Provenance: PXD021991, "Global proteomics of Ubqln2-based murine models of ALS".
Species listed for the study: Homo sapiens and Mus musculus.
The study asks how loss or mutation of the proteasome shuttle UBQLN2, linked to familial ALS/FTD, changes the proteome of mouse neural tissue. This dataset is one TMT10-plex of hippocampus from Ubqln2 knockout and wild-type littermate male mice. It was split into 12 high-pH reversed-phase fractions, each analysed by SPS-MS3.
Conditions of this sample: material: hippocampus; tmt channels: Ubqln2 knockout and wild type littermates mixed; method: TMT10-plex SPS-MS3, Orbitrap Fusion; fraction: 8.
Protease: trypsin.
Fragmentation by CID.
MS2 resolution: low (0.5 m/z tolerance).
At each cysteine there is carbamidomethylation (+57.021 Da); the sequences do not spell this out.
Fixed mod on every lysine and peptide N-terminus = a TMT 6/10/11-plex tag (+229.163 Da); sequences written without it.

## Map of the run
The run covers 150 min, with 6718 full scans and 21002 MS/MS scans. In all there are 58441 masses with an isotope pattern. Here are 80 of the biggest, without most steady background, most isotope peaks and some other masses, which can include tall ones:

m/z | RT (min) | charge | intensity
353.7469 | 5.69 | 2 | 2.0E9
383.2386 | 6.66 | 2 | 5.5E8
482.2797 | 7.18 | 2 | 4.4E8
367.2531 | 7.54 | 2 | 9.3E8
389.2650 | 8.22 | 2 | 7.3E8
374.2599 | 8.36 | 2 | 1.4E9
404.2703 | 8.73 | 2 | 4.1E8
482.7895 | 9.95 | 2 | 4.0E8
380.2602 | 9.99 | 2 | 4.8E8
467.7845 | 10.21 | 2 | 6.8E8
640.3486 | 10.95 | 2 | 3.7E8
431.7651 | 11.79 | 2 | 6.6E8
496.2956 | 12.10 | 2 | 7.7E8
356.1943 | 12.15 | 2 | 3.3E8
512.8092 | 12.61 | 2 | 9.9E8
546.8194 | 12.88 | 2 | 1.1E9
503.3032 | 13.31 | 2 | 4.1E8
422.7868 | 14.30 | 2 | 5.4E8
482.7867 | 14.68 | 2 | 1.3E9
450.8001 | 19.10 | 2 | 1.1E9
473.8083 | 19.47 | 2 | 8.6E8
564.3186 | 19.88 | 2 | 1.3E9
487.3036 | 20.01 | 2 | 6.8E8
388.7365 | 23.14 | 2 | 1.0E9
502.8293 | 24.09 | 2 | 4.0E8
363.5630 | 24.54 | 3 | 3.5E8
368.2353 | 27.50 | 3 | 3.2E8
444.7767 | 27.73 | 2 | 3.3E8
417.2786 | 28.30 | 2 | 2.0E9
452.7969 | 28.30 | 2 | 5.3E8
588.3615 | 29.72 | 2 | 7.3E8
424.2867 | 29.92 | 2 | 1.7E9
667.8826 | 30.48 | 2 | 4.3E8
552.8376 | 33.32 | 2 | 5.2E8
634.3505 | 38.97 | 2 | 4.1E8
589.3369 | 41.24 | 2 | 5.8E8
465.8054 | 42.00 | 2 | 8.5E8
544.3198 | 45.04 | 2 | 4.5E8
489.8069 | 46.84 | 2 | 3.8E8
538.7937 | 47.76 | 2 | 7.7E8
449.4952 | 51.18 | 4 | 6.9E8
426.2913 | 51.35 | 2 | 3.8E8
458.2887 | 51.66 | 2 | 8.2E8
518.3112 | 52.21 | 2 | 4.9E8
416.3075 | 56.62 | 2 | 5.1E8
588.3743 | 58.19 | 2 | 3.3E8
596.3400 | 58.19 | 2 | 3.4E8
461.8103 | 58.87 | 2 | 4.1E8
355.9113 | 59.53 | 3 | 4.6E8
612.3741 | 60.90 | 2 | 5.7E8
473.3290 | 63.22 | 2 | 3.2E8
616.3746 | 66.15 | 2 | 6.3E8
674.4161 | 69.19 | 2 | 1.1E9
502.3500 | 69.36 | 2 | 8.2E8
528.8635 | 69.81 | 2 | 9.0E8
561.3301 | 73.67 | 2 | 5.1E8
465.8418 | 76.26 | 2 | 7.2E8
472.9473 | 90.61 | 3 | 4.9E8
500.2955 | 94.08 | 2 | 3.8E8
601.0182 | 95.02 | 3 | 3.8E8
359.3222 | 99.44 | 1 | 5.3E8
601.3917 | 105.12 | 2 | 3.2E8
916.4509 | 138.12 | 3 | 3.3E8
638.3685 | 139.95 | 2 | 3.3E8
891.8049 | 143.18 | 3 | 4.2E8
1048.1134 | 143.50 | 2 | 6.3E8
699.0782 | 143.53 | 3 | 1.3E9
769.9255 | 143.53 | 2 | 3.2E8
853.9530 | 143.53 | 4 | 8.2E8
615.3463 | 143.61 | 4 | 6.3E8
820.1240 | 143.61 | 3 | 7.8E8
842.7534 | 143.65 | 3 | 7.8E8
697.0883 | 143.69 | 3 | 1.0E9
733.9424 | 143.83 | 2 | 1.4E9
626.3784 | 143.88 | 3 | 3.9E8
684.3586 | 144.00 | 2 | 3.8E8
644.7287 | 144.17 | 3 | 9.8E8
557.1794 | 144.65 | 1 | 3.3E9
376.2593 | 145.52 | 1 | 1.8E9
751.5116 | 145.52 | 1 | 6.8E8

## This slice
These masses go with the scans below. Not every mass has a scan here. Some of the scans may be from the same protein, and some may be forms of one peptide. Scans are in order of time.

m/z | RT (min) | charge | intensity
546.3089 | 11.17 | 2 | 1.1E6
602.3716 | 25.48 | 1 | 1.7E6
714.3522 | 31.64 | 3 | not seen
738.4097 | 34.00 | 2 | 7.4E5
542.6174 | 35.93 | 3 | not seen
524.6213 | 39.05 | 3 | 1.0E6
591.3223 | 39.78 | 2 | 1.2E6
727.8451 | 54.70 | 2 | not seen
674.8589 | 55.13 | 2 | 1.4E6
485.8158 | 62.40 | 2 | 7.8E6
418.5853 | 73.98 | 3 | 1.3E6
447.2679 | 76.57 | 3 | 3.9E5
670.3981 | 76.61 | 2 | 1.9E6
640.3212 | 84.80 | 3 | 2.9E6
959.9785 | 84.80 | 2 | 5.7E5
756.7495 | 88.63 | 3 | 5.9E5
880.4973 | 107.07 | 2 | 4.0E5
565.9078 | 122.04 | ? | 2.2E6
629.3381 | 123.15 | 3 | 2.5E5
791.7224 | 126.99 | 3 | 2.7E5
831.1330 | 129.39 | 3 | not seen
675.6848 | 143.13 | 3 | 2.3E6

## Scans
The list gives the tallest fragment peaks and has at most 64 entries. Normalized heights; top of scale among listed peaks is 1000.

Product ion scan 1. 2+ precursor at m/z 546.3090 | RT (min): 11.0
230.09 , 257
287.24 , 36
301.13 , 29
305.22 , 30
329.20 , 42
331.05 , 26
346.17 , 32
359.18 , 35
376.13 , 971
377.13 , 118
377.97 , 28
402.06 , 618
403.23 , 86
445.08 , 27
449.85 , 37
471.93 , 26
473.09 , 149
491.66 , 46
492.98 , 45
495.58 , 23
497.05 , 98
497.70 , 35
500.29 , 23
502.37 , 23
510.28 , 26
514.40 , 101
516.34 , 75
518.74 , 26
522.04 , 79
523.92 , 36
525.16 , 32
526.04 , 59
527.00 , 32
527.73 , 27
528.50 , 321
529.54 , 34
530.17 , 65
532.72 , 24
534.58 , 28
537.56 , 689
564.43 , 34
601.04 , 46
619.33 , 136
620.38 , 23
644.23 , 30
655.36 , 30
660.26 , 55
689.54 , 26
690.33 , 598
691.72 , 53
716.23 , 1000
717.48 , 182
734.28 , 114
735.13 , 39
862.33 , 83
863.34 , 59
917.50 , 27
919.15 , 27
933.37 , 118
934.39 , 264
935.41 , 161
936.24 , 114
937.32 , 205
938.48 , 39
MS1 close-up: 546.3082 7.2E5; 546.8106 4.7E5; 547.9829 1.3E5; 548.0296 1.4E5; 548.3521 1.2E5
Candidates, best first:
#1 GDAAGDK: leaning
Peak assignments: 376.13 (y1), 619.33 (y4), 690.33 (y5), 402.06 (b2), 473.09 (b3), 716.23 (b6), 359.18 (y1-NH3), 530.17 (y3-H2O), 445.08 (a3), 537.56 (precursor-H2O^2), 377.13 (y1+i), 620.38 (y4+i)

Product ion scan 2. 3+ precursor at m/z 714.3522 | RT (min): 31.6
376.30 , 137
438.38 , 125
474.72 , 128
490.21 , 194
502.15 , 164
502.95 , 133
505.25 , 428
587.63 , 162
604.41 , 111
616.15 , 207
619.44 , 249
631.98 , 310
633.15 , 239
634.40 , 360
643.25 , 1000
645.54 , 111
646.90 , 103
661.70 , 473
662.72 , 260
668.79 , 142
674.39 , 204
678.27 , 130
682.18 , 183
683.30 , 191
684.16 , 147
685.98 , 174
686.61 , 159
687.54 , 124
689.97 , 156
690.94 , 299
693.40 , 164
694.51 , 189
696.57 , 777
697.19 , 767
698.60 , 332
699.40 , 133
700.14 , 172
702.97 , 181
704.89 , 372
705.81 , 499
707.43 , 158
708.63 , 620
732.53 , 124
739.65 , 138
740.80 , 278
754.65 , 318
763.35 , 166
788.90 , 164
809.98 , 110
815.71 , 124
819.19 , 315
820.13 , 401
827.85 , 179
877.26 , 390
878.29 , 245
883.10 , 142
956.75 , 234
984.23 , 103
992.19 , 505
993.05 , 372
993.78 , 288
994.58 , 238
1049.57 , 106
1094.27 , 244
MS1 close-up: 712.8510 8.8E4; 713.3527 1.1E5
Candidates, best first:
#1 RLESCTAGCGGEEEK: confident
Peak assignments: 376.30 (y1), 505.25 (y2), 634.40 (y3), 763.35 (y4), 820.13 (y5), 877.26 (y6), 1094.27 (y8), 438.38 (b5^2), 661.70 (b10^2), 689.97 (b11^2), 754.65 (b12^2), 819.19 (b13^2), 616.15 (y3-H2O)

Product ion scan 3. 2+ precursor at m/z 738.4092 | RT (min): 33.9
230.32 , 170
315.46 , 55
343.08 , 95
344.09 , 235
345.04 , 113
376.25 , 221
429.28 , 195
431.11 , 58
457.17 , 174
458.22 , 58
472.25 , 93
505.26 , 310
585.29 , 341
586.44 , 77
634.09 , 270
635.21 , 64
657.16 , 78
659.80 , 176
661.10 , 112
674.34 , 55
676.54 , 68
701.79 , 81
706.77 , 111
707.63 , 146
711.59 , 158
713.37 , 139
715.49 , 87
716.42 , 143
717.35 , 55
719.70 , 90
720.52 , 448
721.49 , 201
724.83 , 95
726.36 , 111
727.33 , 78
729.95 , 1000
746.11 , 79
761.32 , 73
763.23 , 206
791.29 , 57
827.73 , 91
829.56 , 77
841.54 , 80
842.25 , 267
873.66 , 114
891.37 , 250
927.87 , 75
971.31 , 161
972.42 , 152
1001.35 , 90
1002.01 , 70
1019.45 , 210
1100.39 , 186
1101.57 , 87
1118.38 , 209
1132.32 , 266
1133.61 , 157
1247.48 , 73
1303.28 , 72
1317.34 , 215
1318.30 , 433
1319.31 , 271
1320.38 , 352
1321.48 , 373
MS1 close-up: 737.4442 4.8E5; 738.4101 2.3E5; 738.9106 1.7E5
Candidates, best first:
#1 NLQQEEEK: confident
Peak assignments: 376.25 (y1), 505.26 (y2), 634.09 (y3), 763.23 (y4), 891.37 (y5), 1019.45 (y6), 1132.32 (y7), 344.09 (b1), 457.17 (b2), 585.29 (b3), 713.37 (b4), 842.25 (b5), 971.31 (b6), 1100.39 (b7), 1001.35 (y6-H2O), 429.28 (a2), 458.22 (b2+i), 586.44 (b3+i), 635.21 (y3+i), 1101.57 (b7+i)

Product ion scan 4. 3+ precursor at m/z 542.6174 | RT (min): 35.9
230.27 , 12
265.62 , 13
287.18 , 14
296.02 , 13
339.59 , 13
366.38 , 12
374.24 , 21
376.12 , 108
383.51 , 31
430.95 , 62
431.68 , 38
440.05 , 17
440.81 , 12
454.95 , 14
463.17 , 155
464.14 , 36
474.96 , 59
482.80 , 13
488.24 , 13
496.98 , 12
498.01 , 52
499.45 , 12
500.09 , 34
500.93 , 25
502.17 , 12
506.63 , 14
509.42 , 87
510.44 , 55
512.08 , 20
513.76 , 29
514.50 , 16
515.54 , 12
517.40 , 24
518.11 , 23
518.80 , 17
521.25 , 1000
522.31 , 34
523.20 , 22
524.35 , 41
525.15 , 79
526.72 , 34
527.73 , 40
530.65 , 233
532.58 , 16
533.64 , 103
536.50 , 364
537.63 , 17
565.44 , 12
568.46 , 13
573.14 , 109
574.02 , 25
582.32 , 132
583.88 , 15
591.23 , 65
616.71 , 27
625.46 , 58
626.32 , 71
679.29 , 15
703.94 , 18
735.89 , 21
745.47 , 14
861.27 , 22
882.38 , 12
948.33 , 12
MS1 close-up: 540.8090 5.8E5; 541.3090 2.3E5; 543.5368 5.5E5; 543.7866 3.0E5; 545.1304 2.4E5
Candidates, best first:
#1 HSFMESSQSK: confident
Peak assignments: 376.12 (y1), 463.17 (y2), 591.23 (y3), 861.27 (b5), 518.11 (b7^2), 582.32 (b8^2), 509.42 (b7-H2O^2), 536.50 (precursor-H2O^3), 464.14 (y2+i)

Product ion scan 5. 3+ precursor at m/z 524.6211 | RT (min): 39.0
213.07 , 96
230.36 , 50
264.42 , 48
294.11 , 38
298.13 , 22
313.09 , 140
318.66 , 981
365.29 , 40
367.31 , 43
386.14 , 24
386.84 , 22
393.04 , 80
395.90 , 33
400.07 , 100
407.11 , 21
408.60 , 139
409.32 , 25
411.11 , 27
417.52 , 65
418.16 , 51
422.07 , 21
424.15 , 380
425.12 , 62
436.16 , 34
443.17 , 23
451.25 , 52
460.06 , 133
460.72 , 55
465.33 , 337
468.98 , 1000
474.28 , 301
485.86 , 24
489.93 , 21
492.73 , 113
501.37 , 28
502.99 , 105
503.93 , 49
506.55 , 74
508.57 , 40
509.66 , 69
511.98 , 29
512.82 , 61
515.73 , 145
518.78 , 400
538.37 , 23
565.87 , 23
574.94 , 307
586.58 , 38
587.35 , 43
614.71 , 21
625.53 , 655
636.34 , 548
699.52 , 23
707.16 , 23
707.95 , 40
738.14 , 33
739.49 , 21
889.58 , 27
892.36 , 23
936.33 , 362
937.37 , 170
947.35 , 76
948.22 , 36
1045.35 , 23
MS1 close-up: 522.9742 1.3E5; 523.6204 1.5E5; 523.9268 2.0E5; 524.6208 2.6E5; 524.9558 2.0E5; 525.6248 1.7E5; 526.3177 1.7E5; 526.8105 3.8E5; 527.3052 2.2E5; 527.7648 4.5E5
Candidates, best first:
#1 GHPDPTLPQPQR: confident
Peak assignments: 400.07 (y3), 625.53 (y5), 313.09 (y5^2), 936.33 (y8), 468.98 (y8^2), 574.94 (y10^2), 424.15 (b2), 213.07 (b2^2), 636.34 (b4), 318.66 (b4^2), 947.35 (b7), 474.28 (b7^2), 502.99 (b3-H2O), 408.60 (b6-H2O^2), 465.33 (b7-H2O^2), 460.06 (y8-H2O^2 or y8-NH3^2), 518.78 (precursor-H2O^3), 425.12 (b2+i), 937.37 (y8+i), 948.22 (b7+i)

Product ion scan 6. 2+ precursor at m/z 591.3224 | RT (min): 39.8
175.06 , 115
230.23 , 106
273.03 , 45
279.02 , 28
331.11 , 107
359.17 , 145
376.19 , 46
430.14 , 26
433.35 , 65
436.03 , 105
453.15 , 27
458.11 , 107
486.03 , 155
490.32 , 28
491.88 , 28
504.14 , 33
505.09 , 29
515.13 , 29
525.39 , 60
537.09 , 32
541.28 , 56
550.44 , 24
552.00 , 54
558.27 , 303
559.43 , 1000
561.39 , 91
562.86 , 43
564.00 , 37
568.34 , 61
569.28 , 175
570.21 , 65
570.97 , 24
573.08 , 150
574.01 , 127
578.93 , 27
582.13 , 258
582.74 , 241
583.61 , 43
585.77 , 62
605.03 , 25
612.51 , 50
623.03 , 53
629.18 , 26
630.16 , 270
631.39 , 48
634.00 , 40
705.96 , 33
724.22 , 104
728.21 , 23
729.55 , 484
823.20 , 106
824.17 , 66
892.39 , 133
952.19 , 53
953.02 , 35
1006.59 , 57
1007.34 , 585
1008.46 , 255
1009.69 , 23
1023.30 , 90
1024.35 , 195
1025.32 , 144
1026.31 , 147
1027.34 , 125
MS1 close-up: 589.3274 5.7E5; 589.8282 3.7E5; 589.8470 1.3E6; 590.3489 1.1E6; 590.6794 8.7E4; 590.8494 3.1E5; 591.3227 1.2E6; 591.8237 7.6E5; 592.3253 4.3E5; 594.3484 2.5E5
Candidates, best first:
#1 EVTAVYDR: confident
Peak assignments: 175.06 (y1), 453.15 (y3), 724.22 (y6), 823.20 (y7), 359.17 (b1), 458.11 (b2), 559.43 (b3), 630.16 (b4), 729.55 (b5), 892.39 (b6), 1007.34 (b7), 273.03 (y2-NH3), 436.03 (y3-NH3), 541.28 (b3-H2O), 331.11 (a1), 430.14 (a2), 582.13 (precursor-H2O^2), 824.17 (y7+i), 1008.46 (b7+i)

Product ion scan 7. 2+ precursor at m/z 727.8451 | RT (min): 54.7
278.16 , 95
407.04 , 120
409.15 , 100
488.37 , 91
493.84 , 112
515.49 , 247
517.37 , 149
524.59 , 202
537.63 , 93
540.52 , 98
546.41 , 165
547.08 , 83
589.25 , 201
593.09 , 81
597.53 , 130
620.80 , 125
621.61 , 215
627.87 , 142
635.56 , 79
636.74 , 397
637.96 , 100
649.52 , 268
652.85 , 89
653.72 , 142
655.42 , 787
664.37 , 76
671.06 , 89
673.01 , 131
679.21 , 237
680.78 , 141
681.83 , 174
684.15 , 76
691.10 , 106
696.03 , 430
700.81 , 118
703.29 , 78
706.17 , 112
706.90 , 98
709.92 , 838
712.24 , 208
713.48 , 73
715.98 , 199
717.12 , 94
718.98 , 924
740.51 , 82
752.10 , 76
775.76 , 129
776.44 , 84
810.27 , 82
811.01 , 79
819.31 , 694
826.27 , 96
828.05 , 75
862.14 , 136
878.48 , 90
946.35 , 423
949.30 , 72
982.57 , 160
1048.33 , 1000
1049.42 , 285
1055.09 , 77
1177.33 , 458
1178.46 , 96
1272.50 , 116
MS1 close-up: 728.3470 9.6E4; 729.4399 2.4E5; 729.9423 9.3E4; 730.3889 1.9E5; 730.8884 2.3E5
Candidates, best first:
#1 AVNCTSSVEQM: fairly confident
Peak assignments: 278.16 (y2), 407.04 (y3), 593.09 (y5), 1055.09 (y9), 862.14 (b6), 949.30 (b7), 1048.33 (b8), 1177.33 (b9), 718.98 (precursor-H2O^2), 1049.42 (b8+i), 1178.46 (b9+i)

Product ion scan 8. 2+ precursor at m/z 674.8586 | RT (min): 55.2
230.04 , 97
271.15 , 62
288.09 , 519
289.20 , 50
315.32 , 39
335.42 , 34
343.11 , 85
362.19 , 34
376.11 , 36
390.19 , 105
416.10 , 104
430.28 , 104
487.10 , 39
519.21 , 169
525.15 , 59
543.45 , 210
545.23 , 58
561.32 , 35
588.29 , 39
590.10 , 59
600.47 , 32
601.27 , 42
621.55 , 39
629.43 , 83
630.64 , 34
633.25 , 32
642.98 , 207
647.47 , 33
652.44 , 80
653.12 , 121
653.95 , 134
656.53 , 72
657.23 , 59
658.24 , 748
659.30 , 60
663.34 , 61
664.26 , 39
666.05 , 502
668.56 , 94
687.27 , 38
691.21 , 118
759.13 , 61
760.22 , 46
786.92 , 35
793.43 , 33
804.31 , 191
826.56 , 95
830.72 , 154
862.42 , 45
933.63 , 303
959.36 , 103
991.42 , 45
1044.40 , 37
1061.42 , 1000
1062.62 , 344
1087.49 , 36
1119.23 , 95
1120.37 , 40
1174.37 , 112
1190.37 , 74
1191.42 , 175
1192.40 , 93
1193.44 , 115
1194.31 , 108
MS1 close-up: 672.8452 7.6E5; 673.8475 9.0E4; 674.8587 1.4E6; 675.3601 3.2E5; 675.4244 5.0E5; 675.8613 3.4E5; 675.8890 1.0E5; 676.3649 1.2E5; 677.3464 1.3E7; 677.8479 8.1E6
Candidates, best first:
#1 CEATIEQLR: confident
Peak assignments: 288.09 (y2), 416.10 (y3), 545.23 (y4), 658.24 (y5), 959.36 (y8), 390.19 (b1), 519.21 (b2), 590.10 (b3), 691.21 (b4), 804.31 (b5), 933.63 (b6), 1061.42 (b7), 1174.37 (b8), 271.15 (y2-NH3), 1044.40 (b7-NH3), 362.19 (a1), 666.05 (precursor-H2O^2), 659.30 (y5+i)

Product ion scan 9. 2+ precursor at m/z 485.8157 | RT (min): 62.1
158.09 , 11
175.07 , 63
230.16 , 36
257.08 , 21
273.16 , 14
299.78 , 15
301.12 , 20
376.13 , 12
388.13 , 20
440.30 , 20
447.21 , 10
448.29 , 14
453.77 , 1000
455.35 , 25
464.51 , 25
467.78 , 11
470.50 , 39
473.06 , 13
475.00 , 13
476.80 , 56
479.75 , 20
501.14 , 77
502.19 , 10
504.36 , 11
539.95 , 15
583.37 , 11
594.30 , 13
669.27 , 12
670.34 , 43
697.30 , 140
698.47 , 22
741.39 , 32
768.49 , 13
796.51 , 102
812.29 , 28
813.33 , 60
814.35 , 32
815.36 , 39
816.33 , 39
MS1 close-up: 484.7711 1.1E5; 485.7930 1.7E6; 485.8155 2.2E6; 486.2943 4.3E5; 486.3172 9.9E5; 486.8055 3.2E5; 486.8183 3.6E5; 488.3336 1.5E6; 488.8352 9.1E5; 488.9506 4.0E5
Candidates, best first:
#1 ASLPVVR: confident
Peak assignments: 175.07 (y1), 670.34 (y6), 388.13 (b2), 501.14 (b3), 697.30 (b5), 796.51 (b6), 257.08 (y2-NH3), 476.80 (precursor-H2O^2), 502.19 (b3+i), 698.47 (b5+i)

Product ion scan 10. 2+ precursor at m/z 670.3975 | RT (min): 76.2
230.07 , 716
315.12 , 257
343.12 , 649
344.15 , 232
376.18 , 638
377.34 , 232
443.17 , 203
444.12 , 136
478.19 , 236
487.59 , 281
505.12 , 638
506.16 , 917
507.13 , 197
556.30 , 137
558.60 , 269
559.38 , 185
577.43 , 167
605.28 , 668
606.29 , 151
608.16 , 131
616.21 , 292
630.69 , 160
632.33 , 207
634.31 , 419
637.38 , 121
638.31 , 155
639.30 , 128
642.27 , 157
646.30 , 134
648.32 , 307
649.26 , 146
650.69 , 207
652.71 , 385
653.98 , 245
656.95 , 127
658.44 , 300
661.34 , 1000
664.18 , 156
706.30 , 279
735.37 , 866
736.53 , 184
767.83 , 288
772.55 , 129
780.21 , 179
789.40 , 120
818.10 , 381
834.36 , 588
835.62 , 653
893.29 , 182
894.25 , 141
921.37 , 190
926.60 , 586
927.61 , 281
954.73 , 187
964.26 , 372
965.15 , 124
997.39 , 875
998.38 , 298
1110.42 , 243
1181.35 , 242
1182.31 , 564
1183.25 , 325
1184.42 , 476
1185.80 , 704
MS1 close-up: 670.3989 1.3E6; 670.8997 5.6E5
Candidates, best first:
#1 LYVTEEK: confident
Peak assignments: 376.18 (y1), 505.12 (y2), 634.31 (y3), 735.37 (y4), 834.36 (y5), 997.39 (y6), 343.12 (b1), 506.16 (b2), 605.28 (b3), 706.30 (b4), 835.62 (b5), 964.26 (b6), 616.21 (y3-H2O), 315.12 (a1), 478.19 (a2), 577.43 (a3), 661.34 (precursor-H2O^2), 377.34 (y1+i), 507.13 (b2+i), 606.29 (b3+i), 736.53 (y4+i), 965.15 (b6+i), 998.38 (y6+i)

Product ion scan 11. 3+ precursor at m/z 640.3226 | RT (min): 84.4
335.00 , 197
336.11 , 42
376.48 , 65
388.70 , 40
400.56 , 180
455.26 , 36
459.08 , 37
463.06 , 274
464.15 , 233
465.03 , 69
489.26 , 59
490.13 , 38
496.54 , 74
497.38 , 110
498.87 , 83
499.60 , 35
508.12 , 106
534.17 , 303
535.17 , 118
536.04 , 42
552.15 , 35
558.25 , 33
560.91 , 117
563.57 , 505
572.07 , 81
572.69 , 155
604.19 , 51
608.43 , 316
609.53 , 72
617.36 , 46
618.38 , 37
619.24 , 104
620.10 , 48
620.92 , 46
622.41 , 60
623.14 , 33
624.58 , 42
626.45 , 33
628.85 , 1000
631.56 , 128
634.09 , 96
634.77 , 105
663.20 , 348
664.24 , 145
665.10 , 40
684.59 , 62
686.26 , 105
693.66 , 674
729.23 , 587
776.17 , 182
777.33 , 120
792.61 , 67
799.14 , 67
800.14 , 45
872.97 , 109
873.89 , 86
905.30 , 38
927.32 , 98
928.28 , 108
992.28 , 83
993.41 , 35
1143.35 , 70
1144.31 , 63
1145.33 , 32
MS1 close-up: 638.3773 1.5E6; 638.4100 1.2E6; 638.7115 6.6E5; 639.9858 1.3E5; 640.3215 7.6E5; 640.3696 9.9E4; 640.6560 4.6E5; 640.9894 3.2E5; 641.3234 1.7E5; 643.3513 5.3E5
Candidates, best first:
#1 VNQDLQSELEAQCR: confident
Peak assignments: 335.00 (y2), 463.06 (y3), 534.17 (y4), 663.20 (y5), 776.17 (y6), 388.70 (y6^2), 905.30 (y7), 992.28 (y8), 496.54 (y8^2), 560.91 (y9^2), 617.36 (y10^2), 686.26 (b4), 927.32 (b6), 508.12 (b7^2), 1143.35 (b8), 572.69 (b8^2), 628.85 (b9^2), 693.66 (b10^2), 729.23 (b11^2), 872.97 (b13^2), 608.43 (y10-H2O^2), 498.87 (b7-H2O^2), 535.17 (y4+i), 664.24 (y5+i), 993.41 (y8+i), 1144.31 (b8+i)

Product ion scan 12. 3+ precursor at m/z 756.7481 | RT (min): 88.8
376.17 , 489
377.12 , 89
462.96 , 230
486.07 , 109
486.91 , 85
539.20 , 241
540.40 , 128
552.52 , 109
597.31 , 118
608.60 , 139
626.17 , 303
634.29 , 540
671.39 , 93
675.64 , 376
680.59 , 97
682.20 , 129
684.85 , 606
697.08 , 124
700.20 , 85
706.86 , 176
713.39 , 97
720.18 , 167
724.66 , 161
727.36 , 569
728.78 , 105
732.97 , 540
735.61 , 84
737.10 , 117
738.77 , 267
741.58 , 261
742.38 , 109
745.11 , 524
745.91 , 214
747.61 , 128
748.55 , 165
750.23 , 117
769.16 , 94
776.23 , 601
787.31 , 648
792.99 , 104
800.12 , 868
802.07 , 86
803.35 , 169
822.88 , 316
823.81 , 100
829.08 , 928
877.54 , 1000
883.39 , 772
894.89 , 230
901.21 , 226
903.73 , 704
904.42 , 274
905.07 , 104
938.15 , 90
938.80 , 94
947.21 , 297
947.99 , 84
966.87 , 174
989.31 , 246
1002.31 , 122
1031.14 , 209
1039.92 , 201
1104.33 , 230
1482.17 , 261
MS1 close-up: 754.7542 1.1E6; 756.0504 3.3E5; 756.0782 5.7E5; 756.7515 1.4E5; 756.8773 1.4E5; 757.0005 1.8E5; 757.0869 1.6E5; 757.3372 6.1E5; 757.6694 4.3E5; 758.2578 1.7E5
Candidates, best first: unassigned

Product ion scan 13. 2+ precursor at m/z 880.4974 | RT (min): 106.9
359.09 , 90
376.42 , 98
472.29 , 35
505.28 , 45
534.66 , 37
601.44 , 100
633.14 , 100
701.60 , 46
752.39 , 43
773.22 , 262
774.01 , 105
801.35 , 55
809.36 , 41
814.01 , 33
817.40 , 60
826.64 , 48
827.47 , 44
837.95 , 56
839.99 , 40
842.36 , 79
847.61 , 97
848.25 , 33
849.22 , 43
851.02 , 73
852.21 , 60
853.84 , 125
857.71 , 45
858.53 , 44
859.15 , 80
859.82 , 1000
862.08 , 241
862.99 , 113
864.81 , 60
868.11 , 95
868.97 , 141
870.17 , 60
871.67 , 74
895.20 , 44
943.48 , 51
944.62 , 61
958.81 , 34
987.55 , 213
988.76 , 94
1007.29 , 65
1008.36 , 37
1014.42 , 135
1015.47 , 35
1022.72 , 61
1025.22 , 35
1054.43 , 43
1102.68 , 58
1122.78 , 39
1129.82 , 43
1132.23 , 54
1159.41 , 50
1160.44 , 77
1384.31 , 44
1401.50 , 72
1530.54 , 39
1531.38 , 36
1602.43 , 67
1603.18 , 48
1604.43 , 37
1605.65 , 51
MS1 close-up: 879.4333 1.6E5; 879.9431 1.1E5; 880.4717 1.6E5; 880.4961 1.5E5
Candidates, best first:
#1 ELEGDVAALQEK: confident
Peak assignments: 376.42 (y1), 505.28 (y2), 633.14 (y3), 817.40 (y5), 987.55 (y7), 1102.68 (y8), 1159.41 (y9), 359.09 (b1), 472.29 (b2), 601.44 (b3), 773.22 (b5), 943.48 (b7), 1014.42 (b8), 1015.47 (b8+i)

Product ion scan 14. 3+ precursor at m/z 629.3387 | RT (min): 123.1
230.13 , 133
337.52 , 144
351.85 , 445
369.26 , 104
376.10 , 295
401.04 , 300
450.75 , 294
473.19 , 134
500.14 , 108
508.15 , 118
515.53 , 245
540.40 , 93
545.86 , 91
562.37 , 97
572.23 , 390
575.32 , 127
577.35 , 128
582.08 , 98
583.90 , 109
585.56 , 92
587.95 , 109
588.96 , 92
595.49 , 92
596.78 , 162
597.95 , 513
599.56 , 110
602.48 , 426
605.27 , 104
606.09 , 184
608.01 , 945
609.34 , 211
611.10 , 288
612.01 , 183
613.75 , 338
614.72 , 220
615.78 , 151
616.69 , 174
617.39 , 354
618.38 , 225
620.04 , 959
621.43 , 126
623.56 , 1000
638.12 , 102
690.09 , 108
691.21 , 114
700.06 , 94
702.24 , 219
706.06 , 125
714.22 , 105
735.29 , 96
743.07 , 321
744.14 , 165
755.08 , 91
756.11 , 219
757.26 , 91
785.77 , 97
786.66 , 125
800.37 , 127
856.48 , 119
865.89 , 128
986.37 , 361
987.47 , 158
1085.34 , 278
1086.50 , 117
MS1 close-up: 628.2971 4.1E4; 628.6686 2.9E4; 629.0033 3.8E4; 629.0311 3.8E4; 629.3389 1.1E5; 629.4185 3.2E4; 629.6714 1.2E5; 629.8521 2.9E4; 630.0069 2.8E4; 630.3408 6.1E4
Candidates, best first:
#1 M(+15.99)TSHVVNEIDNILR: confident
Peak assignments: 401.04 (y3), 986.37 (y8), 1085.34 (y9), 702.24 (b4), 351.85 (b4^2), 450.75 (b6^2), 572.23 (b8^2), 856.48 (b13^2), 743.07 (y6 or b11^2), 623.56 (precursor-H2O^3), 987.47 (y8+i), 1086.50 (y9+i)

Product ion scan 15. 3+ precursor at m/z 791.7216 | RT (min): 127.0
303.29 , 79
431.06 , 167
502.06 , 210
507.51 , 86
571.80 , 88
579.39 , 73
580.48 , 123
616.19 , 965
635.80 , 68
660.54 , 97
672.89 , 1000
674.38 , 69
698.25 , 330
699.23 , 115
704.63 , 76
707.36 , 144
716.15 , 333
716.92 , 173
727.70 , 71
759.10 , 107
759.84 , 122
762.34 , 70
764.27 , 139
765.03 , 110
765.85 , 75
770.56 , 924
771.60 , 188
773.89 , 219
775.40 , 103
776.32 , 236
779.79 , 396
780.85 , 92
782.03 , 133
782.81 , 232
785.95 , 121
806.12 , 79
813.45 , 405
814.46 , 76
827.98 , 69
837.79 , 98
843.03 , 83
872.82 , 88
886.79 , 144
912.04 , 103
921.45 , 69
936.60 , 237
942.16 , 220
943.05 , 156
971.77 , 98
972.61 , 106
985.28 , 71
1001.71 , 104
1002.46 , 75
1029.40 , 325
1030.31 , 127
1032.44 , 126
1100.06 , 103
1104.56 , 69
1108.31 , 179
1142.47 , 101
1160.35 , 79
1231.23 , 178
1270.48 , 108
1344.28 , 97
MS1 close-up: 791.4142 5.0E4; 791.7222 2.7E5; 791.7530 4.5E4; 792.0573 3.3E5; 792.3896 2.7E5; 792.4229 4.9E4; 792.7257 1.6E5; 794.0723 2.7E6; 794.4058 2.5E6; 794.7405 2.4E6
Candidates, best first:
#1 LGDEDSWQALSEDPVAQQR: confident
Peak assignments: 431.06 (y3), 502.06 (y4), 698.25 (y6), 813.45 (y7), 942.16 (y8), 1029.40 (y9), 1142.47 (y10), 571.80 (y10^2), 764.27 (y13^2), 759.10 (b5), 1032.44 (b7), 1160.35 (b8), 1231.23 (b9), 616.19 (b9^2), 672.89 (b10^2), 716.15 (b11^2), 886.79 (b14^2), 936.60 (b15^2), 971.77 (b16^2), 1100.06 (b18^2), 707.36 (b11-H2O^2), 785.95 (precursor-H2O^3), 699.23 (y6+i), 814.46 (y7+i), 943.05 (y8+i), 1030.31 (y9+i)

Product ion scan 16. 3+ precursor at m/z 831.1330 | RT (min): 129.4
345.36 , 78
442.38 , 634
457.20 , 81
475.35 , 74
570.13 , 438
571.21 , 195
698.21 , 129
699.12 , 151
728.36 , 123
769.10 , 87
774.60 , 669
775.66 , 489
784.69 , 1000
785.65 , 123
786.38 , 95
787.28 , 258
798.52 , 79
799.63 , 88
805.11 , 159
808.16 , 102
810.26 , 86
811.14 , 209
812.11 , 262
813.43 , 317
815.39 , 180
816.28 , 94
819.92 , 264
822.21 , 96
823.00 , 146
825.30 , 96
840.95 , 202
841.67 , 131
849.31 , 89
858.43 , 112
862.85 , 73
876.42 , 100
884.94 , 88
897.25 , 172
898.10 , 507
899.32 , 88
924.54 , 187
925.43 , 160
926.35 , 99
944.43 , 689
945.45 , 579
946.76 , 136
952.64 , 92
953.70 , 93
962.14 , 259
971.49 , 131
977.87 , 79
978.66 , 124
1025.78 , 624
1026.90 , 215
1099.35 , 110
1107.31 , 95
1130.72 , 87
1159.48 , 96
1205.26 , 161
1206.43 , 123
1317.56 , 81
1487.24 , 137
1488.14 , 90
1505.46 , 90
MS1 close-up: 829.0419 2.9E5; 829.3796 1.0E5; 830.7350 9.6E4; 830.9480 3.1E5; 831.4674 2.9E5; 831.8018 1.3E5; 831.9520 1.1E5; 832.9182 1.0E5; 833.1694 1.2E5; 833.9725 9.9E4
Candidates, best first:
#1 VASIQSEPGQQNVLLQQPLGR: confident
Peak assignments: 345.36 (y3), 442.38 (y4), 570.13 (y5), 698.21 (y6), 924.54 (y8), 774.60 (y14^2), 946.76 (y17^2), 728.36 (b5), 815.39 (b6), 944.43 (b7), 784.69 (b13^2), 840.95 (b14^2), 1025.78 (b17^2), 1130.72 (b19^2), 1159.48 (b20^2), 798.52 (b6-NH3), 952.64 (b16-H2O^2), 825.30 (precursor-H2O^3), 571.21 (y5+i), 816.28 (b6+i)

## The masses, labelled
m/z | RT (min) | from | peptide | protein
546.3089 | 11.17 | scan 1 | GDAAGDK (uncertain) | Skt, if the peptide is right
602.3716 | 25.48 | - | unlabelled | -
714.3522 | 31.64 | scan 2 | RLESCTAGCGGEEEK | Osbp2
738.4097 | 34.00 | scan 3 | NLQQEEEK | Unc80
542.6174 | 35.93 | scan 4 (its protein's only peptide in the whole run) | HSFMESSQSK | Cdkl5 (rests on one peptide)
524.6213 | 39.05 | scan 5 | GHPDPTLPQPQR | Cpt1c
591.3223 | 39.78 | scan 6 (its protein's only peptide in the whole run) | EVTAVYDR | Prpf39 (rests on one peptide)
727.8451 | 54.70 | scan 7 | AVNCTSSVEQM | Osbp2
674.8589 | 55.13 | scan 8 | CEATIEQLR | Zcchc8
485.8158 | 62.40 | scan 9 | ASLPVVR | Skt (or a close relative)
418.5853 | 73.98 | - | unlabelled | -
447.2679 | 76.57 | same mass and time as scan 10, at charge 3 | LYVTEEK | Mprip
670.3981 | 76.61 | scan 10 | LYVTEEK | Mprip
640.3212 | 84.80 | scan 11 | VNQDLQSELEAQCR | Mprip
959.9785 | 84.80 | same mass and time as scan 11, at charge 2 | VNQDLQSELEAQCR | Mprip
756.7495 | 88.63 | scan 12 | unlabelled | -
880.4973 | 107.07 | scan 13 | ELEGDVAALQEK | Mprip
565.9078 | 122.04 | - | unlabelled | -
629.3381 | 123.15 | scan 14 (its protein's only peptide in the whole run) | M(+15.99)TSHVVNEIDNILR | Kcnab1 (rests on one peptide)
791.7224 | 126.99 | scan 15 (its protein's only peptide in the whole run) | LGDEDSWQALSEDPVAQQR | Mblac1 (rests on one peptide)
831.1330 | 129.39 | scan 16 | VASIQSEPGQQNVLLQQPLGR | Unc80
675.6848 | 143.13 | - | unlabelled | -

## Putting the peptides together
- Scans 2 and 7: 2 peptides of Oxysterol-binding protein 2 (Osbp2, Q5QNQ6). These scans cover residues 564-574 and 849-863 of its 908 residues.
- Scans 3 and 16: 2 peptides of Protein unc-80 homolog (Unc80, Q8BLN6). These scans cover residues 1805-1812 and 3108-3128 of its 3326 residues.
- Scans 10, 11 and 13: 3 peptides of Myosin phosphatase Rho-interacting protein (Mprip, Q5SWZ5). These scans cover residues 701-714, 1230-1236 and 1932-1943 of its 2269 residues.